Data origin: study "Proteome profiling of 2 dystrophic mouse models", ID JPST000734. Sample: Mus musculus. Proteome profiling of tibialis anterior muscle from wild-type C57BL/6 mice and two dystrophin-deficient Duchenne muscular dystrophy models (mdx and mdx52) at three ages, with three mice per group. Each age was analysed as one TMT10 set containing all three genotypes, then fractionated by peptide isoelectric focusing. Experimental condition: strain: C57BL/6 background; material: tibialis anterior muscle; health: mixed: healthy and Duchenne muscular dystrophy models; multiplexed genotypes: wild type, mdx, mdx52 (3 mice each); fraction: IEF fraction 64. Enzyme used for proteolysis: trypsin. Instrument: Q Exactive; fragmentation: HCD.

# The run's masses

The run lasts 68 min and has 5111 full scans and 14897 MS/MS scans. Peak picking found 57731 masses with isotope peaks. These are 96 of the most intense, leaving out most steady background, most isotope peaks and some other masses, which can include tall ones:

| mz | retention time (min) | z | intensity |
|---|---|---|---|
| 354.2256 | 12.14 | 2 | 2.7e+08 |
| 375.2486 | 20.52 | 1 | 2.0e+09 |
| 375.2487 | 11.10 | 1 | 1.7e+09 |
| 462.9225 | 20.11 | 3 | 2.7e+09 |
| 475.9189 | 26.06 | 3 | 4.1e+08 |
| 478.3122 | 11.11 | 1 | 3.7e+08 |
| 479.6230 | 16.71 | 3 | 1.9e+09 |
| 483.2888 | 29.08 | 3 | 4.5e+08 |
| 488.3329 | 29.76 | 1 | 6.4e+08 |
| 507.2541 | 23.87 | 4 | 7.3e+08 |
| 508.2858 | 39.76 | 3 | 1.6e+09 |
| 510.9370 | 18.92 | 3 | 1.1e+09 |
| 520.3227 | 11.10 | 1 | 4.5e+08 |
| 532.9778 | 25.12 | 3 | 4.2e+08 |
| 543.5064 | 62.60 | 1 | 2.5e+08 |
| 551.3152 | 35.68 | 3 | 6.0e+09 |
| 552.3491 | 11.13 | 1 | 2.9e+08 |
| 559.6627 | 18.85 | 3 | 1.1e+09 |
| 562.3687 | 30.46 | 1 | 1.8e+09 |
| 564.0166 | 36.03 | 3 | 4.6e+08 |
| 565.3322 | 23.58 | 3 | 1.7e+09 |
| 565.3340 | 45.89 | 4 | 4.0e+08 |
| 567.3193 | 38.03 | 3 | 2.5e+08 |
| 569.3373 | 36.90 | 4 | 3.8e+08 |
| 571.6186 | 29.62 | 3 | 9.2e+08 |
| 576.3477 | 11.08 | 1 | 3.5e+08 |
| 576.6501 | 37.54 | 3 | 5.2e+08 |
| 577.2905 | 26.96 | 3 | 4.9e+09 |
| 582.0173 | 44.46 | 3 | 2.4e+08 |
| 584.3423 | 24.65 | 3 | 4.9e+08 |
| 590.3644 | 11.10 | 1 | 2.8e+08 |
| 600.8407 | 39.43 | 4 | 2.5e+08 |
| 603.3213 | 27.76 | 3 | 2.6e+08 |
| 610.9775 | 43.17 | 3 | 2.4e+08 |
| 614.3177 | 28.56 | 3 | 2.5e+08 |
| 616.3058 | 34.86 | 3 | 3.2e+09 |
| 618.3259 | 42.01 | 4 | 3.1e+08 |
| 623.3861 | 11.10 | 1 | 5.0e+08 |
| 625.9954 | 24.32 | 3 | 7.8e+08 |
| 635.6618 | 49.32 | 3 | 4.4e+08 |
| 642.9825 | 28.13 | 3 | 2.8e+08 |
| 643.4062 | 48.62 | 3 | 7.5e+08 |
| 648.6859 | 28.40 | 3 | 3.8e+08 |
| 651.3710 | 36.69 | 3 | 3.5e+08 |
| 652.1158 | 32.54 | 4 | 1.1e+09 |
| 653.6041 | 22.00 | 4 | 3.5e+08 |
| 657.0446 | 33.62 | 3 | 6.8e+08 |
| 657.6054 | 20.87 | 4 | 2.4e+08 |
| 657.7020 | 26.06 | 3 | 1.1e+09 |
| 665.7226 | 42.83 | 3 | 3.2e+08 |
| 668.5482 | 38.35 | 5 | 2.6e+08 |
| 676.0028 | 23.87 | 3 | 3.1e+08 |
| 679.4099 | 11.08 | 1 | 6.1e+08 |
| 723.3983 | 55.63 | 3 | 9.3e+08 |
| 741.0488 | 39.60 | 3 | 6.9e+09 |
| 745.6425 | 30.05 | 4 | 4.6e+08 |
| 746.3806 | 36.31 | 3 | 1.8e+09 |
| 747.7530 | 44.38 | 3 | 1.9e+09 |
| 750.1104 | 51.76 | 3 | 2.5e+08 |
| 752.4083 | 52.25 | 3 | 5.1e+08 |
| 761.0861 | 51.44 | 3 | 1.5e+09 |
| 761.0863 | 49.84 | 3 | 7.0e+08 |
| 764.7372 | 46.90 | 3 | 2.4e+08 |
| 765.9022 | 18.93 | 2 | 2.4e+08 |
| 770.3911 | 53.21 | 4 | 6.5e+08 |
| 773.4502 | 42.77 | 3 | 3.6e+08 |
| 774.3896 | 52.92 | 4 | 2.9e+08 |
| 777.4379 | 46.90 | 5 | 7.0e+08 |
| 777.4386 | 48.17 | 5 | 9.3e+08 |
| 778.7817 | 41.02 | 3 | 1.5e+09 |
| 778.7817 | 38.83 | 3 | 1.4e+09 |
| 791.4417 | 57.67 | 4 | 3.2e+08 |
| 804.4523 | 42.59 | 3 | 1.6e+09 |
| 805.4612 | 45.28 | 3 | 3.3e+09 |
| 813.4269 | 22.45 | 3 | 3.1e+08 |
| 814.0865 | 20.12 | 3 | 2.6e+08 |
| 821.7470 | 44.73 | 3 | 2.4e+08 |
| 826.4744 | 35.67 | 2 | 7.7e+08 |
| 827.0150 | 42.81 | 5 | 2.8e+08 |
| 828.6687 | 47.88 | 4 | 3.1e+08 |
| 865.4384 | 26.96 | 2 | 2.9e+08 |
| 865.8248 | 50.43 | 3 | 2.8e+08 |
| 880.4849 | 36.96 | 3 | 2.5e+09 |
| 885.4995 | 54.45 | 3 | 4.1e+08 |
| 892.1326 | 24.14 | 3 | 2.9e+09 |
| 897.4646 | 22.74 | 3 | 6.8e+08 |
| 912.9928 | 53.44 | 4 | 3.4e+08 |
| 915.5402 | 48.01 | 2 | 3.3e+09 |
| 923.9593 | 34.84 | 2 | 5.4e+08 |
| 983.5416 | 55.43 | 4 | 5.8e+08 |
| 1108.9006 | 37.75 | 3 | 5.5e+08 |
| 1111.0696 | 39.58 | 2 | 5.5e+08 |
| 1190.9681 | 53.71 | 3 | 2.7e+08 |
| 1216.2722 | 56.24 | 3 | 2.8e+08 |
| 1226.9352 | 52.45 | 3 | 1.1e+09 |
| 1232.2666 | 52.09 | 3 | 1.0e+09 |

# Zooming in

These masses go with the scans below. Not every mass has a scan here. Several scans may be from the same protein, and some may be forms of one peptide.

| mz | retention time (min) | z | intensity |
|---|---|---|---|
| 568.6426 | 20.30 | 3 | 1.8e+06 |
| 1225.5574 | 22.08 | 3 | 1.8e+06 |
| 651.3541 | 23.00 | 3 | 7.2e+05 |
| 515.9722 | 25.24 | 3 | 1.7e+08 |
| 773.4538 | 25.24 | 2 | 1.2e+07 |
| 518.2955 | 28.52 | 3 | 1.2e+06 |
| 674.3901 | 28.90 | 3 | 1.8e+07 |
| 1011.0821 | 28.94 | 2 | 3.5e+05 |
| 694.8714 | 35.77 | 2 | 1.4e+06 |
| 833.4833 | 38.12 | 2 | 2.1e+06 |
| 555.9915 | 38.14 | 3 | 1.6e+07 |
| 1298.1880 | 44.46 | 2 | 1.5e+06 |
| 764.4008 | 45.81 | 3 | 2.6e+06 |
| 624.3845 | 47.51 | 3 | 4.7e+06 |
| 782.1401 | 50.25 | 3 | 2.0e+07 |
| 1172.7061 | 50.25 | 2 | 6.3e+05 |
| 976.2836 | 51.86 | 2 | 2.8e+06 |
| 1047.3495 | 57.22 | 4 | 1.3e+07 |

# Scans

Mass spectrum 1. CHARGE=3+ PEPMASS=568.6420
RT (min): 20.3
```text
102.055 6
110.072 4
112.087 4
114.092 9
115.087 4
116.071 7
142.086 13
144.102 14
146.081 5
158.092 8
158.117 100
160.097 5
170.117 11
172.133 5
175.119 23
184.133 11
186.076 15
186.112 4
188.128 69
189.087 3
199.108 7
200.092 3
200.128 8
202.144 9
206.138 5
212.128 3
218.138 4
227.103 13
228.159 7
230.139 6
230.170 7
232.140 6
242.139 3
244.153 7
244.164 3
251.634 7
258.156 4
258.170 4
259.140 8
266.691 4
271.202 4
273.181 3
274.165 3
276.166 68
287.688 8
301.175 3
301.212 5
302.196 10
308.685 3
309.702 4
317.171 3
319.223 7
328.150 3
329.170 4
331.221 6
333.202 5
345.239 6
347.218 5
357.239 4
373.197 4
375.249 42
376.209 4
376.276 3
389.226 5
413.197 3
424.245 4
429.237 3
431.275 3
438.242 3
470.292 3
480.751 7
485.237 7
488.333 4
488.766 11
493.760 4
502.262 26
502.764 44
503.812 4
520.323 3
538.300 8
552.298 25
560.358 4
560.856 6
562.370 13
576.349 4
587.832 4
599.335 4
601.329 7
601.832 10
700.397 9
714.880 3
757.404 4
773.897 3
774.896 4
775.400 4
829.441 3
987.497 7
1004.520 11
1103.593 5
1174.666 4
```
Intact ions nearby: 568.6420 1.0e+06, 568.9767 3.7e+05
Fragment matches: 102.055 imm. E, 112.087 imm. R-NH3, 158.092 y1-NH3, 175.119 y1, 230.170 cleaved tag, 244.164 b2 2+, 251.634 y4 2+, 258.156 y2-H2O, 259.140 y2-NH3, 276.166 y2, 308.685 b3 2+, 328.150 int(PET), 331.221 b1, 429.237 b6-H2O 2+, 438.242 b6 2+, 470.292 b2-NH3, 485.237 y4-NH3, 493.760 b7-H2O 2+, 502.262 y4, 502.764 b7 2+, 552.298 b8 2+, 599.335 b3-NH3, 601.329 y5, 601.832 b9 2+, 700.397 y6, 714.880 b11 2+, 757.404 b5-NH3, 829.441 y7, 1004.520 b7, 1103.593 b8
Peptide: (+229.16)-TRETGTEVVPETR [almost certain]

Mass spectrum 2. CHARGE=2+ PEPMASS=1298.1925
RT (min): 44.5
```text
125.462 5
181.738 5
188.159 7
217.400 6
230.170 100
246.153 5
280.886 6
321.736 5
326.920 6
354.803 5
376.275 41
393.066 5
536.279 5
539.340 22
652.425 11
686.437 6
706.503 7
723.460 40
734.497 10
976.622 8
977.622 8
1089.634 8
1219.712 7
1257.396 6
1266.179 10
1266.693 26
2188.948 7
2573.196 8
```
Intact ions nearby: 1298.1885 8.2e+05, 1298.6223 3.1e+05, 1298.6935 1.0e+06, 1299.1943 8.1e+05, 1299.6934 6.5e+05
Fragment matches: 230.170 cleaved tag, 376.275 y1, 539.340 y2, 652.425 y3, 706.503 a2, 723.460 y4, 734.497 b2, 976.622 b4, 977.622 b4 iso1, 1219.712 b6
Peptide: (+229.16)-FK(+229.16)LEENYNM(+15.99)NDALYK(+229.16) [almost certain]

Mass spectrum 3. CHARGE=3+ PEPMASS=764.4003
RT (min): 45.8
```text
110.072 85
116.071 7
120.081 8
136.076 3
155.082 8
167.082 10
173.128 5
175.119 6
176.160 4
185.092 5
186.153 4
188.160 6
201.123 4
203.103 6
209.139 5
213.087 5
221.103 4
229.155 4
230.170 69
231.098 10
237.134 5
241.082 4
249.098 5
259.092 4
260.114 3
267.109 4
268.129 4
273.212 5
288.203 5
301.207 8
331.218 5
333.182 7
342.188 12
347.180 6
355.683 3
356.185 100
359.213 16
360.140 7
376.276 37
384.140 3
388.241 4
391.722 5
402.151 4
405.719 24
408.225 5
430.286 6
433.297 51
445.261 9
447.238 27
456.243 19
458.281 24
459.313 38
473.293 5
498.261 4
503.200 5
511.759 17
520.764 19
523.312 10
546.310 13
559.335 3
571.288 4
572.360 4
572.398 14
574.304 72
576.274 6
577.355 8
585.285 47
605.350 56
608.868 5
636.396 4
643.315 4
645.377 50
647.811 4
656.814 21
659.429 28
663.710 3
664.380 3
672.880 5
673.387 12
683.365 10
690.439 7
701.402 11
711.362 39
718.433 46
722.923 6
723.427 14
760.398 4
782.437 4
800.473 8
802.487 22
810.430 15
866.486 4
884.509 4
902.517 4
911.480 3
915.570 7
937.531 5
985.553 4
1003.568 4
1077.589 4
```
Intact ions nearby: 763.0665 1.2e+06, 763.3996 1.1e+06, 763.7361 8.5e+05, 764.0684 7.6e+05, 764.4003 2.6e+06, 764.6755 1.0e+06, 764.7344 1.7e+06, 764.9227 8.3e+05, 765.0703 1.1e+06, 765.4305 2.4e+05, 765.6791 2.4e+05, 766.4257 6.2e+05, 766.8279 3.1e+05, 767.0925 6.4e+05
Fragment matches: 110.072 imm. H, 173.128 int(VT-CO), 201.123 int(VT), 203.103 int(TE-CO), 209.139 int(HV-CO), 213.087 int(TE-H2O), 230.170 cleaved tag, 231.098 int(TE), 237.134 int(HV), 241.082 int(EE-H2O), 249.098 int(EH-H2O), 259.092 int(EE), 267.109 int(EH), 273.212 a1, 301.207 b1, 347.180 b5-H2O 2+, 356.185 b5 2+, 360.140 int(TEE), 376.276 y1, 384.140 int(EEE(+14.02)-H2O), 388.241 b2, 402.151 int(EEE(+14.02)), 405.719 b6 2+, 445.261 b3, 447.238 b7-H2O 2+, 456.243 b7 2+, 459.313 y2-CH4SO, 503.200 int(TEEE(+14.02)), 511.759 b8-H2O 2+, 520.764 b8 2+, 523.312 y2, 546.310 a4, 572.398 y3-CH4SO, 574.304 b4, 576.274 b9-H2O 2+, 585.285 b9 2+, 636.396 y3, 647.811 b10-H2O 2+, 656.814 b10 2+, 659.429 y4-CH4SO, 683.365 a5, 711.362 b5, 723.427 y4, 782.437 a6, 802.487 y5-CH4SO, 810.430 b6, 866.486 y5, 911.480 b7, 915.570 y6-CH4SO
Peptide: (+229.16)-ASGEHVTEEE(+14.02)IE(+14.02)SLM(+15.99)K(+229.16) [highly likely]

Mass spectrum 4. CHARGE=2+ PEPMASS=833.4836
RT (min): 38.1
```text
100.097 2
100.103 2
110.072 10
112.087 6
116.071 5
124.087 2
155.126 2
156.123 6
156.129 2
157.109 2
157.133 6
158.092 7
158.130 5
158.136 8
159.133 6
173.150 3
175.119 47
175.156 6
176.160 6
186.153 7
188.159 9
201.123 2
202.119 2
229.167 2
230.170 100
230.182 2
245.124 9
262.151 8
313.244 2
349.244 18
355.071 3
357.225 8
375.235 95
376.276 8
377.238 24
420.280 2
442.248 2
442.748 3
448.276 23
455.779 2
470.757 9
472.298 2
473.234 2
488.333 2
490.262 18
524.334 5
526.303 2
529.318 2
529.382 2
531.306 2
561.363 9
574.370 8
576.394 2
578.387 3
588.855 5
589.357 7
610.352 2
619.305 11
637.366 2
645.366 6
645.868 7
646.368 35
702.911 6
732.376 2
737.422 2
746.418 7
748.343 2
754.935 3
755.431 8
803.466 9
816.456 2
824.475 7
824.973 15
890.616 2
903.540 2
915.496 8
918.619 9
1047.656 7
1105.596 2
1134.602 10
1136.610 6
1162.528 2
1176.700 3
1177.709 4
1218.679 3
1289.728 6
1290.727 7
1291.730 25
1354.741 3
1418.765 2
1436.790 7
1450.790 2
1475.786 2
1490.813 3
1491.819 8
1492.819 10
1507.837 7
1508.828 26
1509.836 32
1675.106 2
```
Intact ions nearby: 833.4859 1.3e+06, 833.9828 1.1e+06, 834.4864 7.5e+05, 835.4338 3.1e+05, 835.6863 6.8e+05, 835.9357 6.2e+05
Fragment matches: 112.087 imm. R-NH3, 157.109 y1-H2O, 158.092 y1-NH3, 175.119 y1, 201.123 int(IS), 230.170 cleaved tag, 245.124 y2-NH3, 262.151 y2, 349.244 a1, 357.225 y3-H2O, 375.235 y3, 377.238 b1, 420.280 a2, 448.276 b2, 473.234 y4-NH3, 490.262 y4, 524.334 b5 2+, 561.363 b3, 588.855 b6 2+, 589.357 b6 2+ iso1, 619.305 y5, 637.366 b7-H2O 2+, 645.366 y9 2+, 645.868 y9 2+ iso1, 646.368 b7 2+, 702.911 b8 2+, 737.422 b9-H2O 2+, 748.343 y6, 824.475 precursor-H2O 2+, 824.973 precursor-NH3 2+, 918.619 b4, 1047.656 b5, 1105.596 y7, 1176.700 b6, 1218.679 y8, 1289.728 y9, 1290.727 y9 iso1, 1291.730 b7
Peptide: (+229.16)-FALK(+229.16)EEDISR [almost certain]

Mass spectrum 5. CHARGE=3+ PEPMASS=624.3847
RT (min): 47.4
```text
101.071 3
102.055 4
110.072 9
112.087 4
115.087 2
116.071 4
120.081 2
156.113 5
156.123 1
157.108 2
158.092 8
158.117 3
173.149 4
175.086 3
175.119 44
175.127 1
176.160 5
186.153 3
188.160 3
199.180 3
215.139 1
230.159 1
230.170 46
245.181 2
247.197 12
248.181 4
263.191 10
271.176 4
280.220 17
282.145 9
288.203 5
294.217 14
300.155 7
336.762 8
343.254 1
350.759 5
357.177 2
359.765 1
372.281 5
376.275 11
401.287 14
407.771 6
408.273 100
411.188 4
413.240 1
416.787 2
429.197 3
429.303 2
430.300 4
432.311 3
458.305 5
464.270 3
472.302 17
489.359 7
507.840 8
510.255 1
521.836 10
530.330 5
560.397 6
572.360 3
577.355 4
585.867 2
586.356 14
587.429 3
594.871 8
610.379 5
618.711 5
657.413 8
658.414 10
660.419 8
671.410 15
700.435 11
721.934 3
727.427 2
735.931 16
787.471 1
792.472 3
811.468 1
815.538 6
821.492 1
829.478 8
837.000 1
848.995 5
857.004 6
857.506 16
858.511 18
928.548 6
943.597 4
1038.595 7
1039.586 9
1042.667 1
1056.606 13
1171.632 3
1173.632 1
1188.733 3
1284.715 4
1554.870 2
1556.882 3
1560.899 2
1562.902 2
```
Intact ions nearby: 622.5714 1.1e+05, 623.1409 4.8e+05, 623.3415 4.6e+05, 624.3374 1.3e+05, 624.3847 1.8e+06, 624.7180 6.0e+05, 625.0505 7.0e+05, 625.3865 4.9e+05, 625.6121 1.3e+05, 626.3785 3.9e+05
Fragment matches: 101.071 imm. Q, 102.055 imm. E, 112.087 imm. R-NH3, 157.108 y1-H2O, 158.092 y1-NH3, 175.119 y1, 230.170 cleaved tag, 271.176 y2-NH3, 282.145 int(EK(+42.01)-H2O), 288.203 y2, 294.217 b1 2+, 300.155 int(EK(+42.01)), 350.759 b2 2+, 357.177 int(LDQ), 401.287 y3, 408.273 b3 2+, 411.188 int(EK(+42.01)E-H2O), 413.240 int(K(+42.01)EL), 429.197 int(EK(+42.01)E), 472.302 b4 2+, 521.836 b5 2+, 530.330 y4, 577.355 b6-H2O 2+, 586.356 b6 2+, 587.429 b1, 618.711 precursor-NH3 3+, 671.410 b7 2+, 700.435 y5, 735.931 b8 2+, 792.472 b9 2+, 811.468 y6-H2O, 815.538 b3, 829.478 y6, 928.548 y7, 943.597 b4, 1038.595 y8-H2O, 1039.586 y8-NH3, 1042.667 b5, 1056.606 y8, 1171.632 y9, 1284.715 y10
Peptide: (+229.16)-K(+229.16)LDQVEK(+42.01)ELLR [highly likely]

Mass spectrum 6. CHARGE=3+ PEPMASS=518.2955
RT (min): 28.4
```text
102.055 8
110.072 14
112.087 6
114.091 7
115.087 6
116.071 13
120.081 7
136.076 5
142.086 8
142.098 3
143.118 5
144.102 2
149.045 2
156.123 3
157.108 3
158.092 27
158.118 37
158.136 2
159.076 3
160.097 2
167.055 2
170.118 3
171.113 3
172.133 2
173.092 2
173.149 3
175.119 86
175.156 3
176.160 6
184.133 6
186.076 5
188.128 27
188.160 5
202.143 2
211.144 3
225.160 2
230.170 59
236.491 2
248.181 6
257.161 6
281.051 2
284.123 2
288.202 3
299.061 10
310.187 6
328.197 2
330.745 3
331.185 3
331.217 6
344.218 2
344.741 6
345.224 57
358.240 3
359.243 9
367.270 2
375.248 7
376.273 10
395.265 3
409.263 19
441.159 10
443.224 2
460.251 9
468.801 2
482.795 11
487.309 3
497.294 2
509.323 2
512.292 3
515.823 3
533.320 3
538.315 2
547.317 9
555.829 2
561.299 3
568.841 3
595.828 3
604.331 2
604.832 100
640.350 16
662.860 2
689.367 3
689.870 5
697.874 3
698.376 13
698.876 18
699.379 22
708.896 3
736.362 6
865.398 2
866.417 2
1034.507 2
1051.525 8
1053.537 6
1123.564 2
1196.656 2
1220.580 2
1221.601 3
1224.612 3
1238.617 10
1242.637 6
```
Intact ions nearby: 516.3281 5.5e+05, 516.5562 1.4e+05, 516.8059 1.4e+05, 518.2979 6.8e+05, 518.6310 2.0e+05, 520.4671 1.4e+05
Fragment matches: 102.055 imm. E, 112.087 imm. R-NH3, 120.081 imm. F, 143.118 int(AV-CO), 157.108 y1-H2O, 158.092 y1-NH3, 171.113 int(AV), 175.119 y1, 230.170 cleaved tag, 257.161 y2-NH3, 328.197 y3-NH3, 331.217 b1, 344.741 b2 2+, 345.224 y3, 409.263 b3 2+, 443.224 y4-NH3, 460.251 y4, 482.795 b4 2+, 487.309 int(K(+229.16)E), 512.292 precursor-H2O 3+, 538.315 b5-H2O 2+, 547.317 b5 2+, 595.828 b6-H2O 2+, 604.832 b6 2+, 640.350 b7 2+, 736.362 y6, 865.398 y7
Peptide: (+229.16)-TK(+229.16)EFEDAVR [almost certain]

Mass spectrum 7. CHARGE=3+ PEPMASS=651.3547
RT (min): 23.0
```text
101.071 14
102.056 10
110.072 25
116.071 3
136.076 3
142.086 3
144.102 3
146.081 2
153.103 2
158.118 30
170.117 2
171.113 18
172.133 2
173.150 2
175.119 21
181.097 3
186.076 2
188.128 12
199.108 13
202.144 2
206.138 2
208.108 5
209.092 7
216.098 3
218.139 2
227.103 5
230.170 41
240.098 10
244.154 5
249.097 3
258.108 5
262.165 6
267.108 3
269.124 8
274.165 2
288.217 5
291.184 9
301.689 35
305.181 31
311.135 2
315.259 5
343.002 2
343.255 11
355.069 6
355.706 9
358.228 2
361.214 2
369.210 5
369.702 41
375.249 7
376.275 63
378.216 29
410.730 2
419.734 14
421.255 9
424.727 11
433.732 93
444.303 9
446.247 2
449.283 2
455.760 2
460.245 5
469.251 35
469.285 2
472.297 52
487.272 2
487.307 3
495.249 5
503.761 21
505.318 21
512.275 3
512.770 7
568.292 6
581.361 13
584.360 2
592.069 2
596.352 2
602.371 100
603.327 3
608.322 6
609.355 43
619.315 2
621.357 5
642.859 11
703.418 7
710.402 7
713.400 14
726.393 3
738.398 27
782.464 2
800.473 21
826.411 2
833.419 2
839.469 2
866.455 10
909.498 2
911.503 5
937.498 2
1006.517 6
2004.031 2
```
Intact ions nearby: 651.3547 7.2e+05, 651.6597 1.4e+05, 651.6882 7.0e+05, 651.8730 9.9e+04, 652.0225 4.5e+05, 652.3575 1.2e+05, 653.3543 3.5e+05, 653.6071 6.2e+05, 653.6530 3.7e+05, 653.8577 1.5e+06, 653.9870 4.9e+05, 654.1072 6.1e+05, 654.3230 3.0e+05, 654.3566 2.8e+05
Fragment matches: 101.071 imm. Q, 102.056 imm. E, 110.072 imm. H, 171.113 int(PT-CO), 181.097 int(PT-H2O), 199.108 int(PT), 209.092 int(PE-H2O), 216.098 int(SQ), 227.103 int(PE), 230.170 cleaved tag, 240.098 int(EQ-H2O), 244.154 y2-H2O 2+, 249.097 int(EH-H2O), 258.108 int(EQ), 267.108 int(EH), 301.689 y3 2+, 305.181 b3 2+, 315.259 a1, 343.255 b1, 369.702 b4 2+, 376.275 y1, 424.727 b5-H2O 2+, 433.732 b5 2+, 444.303 a2, 455.760 y6-H2O 2+, 460.245 b6-H2O 2+, 469.251 b6 2+, 472.297 b2, 487.307 y2-H2O, 503.761 b7-H2O 2+, 505.318 y2, 512.770 b7 2+, 581.361 a3, 584.360 y3-H2O, 602.371 y3, 609.355 b3, 703.418 y4, 710.402 a4, 738.398 b4, 782.464 y5-H2O, 800.473 y5, 866.455 b5, 909.498 a6, 911.503 y6-NH3, 937.498 b6, 1006.517 b7-H2O
Peptide: (+229.16)-LEHEQASQPTPEK(+229.16) [almost certain]

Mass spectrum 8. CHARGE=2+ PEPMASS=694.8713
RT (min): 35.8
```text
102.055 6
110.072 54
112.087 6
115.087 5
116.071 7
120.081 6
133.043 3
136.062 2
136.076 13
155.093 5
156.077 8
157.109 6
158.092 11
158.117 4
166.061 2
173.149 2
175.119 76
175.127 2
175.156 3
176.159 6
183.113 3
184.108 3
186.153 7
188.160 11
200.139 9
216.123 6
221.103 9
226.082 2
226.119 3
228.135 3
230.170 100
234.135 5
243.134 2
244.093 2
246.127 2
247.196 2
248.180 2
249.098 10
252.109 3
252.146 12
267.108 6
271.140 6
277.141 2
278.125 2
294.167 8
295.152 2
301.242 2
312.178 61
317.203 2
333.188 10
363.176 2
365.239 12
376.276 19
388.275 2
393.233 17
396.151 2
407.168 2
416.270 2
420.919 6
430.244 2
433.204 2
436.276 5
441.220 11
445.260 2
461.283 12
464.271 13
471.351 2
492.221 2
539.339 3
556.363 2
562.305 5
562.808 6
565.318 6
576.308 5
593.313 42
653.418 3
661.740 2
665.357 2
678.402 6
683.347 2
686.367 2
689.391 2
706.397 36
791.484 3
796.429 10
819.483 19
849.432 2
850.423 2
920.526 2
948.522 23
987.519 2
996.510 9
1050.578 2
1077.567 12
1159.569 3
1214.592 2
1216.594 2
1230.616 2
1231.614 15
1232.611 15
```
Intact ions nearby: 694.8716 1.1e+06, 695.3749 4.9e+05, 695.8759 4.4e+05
Fragment matches: 102.055 imm. E, 110.072 imm. H, 112.087 imm. R-NH3, 136.076 imm. Y, 157.109 y1-H2O, 158.092 y1-NH3, 175.119 y1, 230.170 cleaved tag, 243.134 int(EL), 249.098 int(EH-H2O), 267.108 int(EH), 294.167 y2-H2O, 295.152 y2-NH3, 312.178 y2, 365.239 a1, 393.233 b1, 396.151 int(EEH), 436.276 a2, 441.220 y3, 464.271 b2, 565.318 a3, 593.313 b3, 678.402 a4, 683.347 y5, 706.397 b4, 791.484 a5, 796.429 y6, 819.483 b5, 920.526 a6, 948.522 b6, 996.510 y8, 1077.567 b7
Peptide: (+229.16)-YAELLEEHR [almost certain]

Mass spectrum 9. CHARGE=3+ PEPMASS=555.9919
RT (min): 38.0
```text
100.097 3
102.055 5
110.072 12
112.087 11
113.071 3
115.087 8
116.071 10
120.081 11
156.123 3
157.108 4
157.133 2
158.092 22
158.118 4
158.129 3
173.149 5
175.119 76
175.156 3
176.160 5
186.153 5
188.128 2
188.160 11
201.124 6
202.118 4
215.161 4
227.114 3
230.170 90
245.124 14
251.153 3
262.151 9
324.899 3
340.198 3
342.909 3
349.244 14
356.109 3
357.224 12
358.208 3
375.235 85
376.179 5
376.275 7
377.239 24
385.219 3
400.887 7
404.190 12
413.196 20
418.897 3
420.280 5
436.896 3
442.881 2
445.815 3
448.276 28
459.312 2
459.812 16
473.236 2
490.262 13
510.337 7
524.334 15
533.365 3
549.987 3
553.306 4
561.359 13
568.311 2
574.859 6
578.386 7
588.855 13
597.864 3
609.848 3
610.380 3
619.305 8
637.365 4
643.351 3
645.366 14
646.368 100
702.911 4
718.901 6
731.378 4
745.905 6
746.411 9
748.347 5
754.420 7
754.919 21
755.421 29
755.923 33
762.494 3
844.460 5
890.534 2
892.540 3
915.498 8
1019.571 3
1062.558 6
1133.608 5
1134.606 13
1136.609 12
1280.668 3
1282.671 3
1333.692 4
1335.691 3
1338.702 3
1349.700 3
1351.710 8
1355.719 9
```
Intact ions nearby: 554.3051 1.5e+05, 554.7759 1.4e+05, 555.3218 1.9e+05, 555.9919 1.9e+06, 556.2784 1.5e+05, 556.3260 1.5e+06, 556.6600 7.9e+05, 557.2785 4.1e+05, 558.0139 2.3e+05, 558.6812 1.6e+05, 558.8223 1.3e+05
The same neutral mass as scan 4, in a different charge state and at about the same time. The peaks in common include that scan's b8 2+, y1, y2, y3, y4, y5, y6 and y9 2+.
Fragment matches: 102.055 imm. E, 112.087 imm. R-NH3, 120.081 imm. F, 157.108 y1-H2O, 158.092 y1-NH3, 175.119 y1, 201.124 int(IS), 230.170 cleaved tag, 245.124 y2-NH3, 262.151 y2, 349.244 a1, 357.224 y3-H2O, 358.208 y3-NH3, 375.235 y3, 377.239 b1, 420.280 a2, 448.276 b2, 459.812 b4 2+, 473.236 y4-NH3, 490.262 y4, 524.334 b5 2+, 533.365 a3, 549.987 precursor-H2O 3+, 553.306 y7 2+, 561.359 b3, 588.855 b6 2+, 609.848 y8 2+, 619.305 y5, 637.365 b7-H2O 2+, 645.366 y9 2+, 646.368 b7 2+, 702.911 b8 2+, 731.378 int(K(+229.16)EED), 748.347 y6
Peptide: (+229.16)-FALK(+229.16)EEDISR [almost certain]

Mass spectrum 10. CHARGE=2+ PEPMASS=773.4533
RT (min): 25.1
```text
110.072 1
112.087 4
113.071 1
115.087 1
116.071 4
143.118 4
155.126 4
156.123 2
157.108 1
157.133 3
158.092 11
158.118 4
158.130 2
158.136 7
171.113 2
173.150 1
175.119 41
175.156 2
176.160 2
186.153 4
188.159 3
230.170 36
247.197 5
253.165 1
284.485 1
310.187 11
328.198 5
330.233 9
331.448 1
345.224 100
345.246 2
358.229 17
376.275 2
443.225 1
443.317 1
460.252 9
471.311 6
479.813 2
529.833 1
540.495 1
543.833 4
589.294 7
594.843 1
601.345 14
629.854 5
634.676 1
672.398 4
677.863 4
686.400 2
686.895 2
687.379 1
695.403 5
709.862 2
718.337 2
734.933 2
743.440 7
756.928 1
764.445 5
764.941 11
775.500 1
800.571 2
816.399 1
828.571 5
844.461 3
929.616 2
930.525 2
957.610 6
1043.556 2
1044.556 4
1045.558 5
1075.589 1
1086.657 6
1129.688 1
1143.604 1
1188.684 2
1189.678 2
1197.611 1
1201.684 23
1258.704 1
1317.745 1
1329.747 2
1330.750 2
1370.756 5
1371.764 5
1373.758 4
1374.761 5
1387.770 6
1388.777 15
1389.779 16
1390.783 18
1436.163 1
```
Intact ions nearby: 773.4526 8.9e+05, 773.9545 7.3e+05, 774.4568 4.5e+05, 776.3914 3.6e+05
Fragment matches: 112.087 imm. R-NH3, 143.118 int(GL-CO), 157.108 y1-H2O, 158.092 y1-NH3, 171.113 int(GL), 175.119 y1, 230.170 cleaved tag, 328.198 y3-NH3, 330.233 a1, 345.224 y3, 358.229 b1, 443.225 y4-NH3, 443.317 a2, 460.252 y4, 471.311 b2, 543.833 b5 2+, 589.294 y5, 594.843 y8 2+, 601.345 b6 2+, 629.854 b7 2+, 686.400 b8 2+, 686.895 b8 2+ iso1, 718.337 y6, 764.445 precursor-H2O 2+, 764.941 precursor-NH3 2+, 800.571 a3, 828.571 b3, 929.616 a4, 957.610 b4, 1075.589 y7, 1086.657 b5, 1188.684 y8, 1189.678 y8 iso1, 1201.684 b6, 1258.704 b7
Peptide: (+229.16)-QLK(+229.16)EEDGLR [almost certain]

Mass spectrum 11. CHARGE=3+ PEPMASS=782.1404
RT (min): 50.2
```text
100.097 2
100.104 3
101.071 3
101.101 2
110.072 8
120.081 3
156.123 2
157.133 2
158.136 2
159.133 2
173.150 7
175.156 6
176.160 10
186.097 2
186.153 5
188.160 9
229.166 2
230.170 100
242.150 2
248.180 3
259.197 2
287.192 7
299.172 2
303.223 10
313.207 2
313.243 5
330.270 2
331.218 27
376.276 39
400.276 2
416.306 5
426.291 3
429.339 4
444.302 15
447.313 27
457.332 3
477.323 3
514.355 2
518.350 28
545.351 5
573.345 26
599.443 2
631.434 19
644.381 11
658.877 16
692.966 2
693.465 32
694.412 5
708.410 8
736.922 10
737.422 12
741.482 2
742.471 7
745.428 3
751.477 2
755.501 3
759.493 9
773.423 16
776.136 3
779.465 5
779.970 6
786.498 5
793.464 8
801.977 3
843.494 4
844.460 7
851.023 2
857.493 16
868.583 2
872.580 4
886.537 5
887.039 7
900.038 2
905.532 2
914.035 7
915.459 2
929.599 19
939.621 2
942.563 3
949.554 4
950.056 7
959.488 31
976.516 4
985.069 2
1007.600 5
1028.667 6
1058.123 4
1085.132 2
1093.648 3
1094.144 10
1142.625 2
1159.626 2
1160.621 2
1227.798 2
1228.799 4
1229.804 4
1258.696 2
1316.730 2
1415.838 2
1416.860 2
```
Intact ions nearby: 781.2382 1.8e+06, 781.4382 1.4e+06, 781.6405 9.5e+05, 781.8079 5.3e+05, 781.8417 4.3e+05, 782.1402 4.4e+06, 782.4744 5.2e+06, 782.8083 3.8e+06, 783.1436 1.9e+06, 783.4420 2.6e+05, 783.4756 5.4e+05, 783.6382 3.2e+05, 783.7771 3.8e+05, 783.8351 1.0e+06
Fragment matches: 101.071 imm. Q, 230.170 cleaved tag, 242.150 int(LQ), 299.172 int(GLQ), 303.223 a1, 331.218 b1, 376.276 y1, 416.306 a2, 426.291 b2-H2O, 429.339 int(K(+229.16)V-CO), 444.302 b2, 447.313 y2, 457.332 int(K(+229.16)V), 514.355 int(K(+229.16)VG), 518.350 y3, 545.351 a3, 573.345 b3, 631.434 y4, 644.381 b4, 658.877 b8 2+, 693.465 y9 2+, 708.410 b9 2+, 736.922 b10 2+, 737.422 b10 2+ iso1, 742.471 y5-NH3, 745.428 a5, 759.493 y5, 773.423 b5, 776.136 precursor-H2O 3+, 786.498 y11 2+, 793.464 b11 2+, 844.460 b6, 851.023 y12 2+, 857.493 b12 2+, 872.580 y6, 886.537 y13 2+, 887.039 y13 2+ iso1, 914.035 b13 2+, 929.599 y7, 949.554 b14 2+, 950.056 b14 2+ iso1, 959.488 b7, 985.069 b15 2+, 1007.600 y15 2+, 1028.667 y8
Peptide: (+229.16)-TLEAEADK(+229.16)VGLQLAAK(+229.16) [almost certain]

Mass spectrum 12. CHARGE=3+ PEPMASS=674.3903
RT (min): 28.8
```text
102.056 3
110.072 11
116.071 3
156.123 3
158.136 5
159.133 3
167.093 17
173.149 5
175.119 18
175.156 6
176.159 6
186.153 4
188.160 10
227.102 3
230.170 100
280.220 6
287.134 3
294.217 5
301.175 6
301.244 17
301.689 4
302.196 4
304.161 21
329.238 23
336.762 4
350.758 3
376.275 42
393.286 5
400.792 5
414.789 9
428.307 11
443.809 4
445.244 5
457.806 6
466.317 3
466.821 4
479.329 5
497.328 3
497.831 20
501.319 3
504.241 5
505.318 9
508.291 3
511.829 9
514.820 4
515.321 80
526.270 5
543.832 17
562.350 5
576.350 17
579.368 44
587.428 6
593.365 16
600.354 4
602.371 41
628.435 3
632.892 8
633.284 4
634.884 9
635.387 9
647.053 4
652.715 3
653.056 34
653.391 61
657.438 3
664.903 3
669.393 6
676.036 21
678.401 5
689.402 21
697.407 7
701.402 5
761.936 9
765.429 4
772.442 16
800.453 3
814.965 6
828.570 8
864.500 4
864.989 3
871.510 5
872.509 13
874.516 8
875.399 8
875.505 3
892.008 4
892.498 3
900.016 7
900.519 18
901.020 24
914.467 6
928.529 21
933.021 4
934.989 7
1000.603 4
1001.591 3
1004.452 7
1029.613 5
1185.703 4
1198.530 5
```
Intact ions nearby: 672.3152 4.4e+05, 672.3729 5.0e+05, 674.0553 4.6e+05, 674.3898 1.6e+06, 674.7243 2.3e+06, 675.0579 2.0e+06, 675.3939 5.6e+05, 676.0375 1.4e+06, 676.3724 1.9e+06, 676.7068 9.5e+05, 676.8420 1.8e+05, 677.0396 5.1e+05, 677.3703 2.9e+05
Fragment matches: 102.056 imm. E, 230.170 cleaved tag, 301.244 a1, 301.689 y3 2+, 329.238 b1, 376.275 y1, 393.286 b3 2+, 428.307 b2, 457.806 b4 2+, 505.318 y2, 515.321 b5 2+, 543.832 b6 2+, 593.365 b7 2+, 602.371 y3, 653.056 precursor-CH4SO 3+, 653.391 precursor-CH4SO 3+ iso1, 689.402 y4, 701.402 int(VK(+229.16)ED), 772.442 y5-CH4SO, 871.510 y6-CH4SO, 928.529 y7-CH4SO
Peptide: (+229.16)-VVK(+229.16)EDGVM(+15.99)SPEK(+229.16) [almost certain]

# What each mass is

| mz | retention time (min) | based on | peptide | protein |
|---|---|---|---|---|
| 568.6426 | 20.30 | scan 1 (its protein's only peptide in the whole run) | (+229.16)-TRETGTEVVPETR | Kank3 (rests on one peptide) |
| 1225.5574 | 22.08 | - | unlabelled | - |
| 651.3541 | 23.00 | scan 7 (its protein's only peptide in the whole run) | (+229.16)-LEHEQASQPTPEK(+229.16) | Dtnb (rests on one peptide) |
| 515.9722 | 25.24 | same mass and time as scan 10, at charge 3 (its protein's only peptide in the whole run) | (+229.16)-QLK(+229.16)EEDGLR | Vapb (rests on one peptide) |
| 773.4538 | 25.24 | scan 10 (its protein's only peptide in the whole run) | (+229.16)-QLK(+229.16)EEDGLR | Vapb (rests on one peptide) |
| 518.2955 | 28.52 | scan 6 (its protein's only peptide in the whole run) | (+229.16)-TK(+229.16)EFEDAVR | Edem3 (rests on one peptide) |
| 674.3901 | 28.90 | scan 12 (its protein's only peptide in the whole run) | (+229.16)-VVK(+229.16)EDGVM(+15.99)SPEK(+229.16) | Rtn4 (rests on one peptide) |
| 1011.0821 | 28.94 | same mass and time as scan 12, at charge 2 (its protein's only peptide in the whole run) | (+229.16)-VVK(+229.16)EDGVM(+15.99)SPEK(+229.16) | Rtn4 (rests on one peptide) |
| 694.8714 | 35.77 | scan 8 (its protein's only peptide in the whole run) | (+229.16)-YAELLEEHR | Txlna (rests on one peptide) |
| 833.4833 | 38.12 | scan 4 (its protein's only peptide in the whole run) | (+229.16)-FALK(+229.16)EEDISR | Mtfr1l (rests on one peptide) |
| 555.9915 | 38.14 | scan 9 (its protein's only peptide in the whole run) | (+229.16)-FALK(+229.16)EEDISR | Mtfr1l (rests on one peptide) |
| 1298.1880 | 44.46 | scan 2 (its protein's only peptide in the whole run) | (+229.16)-FK(+229.16)LEENYNM(+15.99)NDALYK(+229.16) | Serpinb6 (rests on one peptide) |
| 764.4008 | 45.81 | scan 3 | (+229.16)-ASGEHVTEEE(+14.02)IE(+14.02)SLM(+15.99)K(+229.16) | Tnnc2 |
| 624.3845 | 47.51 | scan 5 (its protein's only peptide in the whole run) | (+229.16)-K(+229.16)LDQVEK(+42.01)ELLR | Atp5po (rests on one peptide) |
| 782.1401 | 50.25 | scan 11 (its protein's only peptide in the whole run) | (+229.16)-TLEAEADK(+229.16)VGLQLAAK(+229.16) | Oma1 (rests on one peptide) |
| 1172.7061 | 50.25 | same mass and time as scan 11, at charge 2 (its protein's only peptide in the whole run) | (+229.16)-TLEAEADK(+229.16)VGLQLAAK(+229.16) | Oma1 (rests on one peptide) |
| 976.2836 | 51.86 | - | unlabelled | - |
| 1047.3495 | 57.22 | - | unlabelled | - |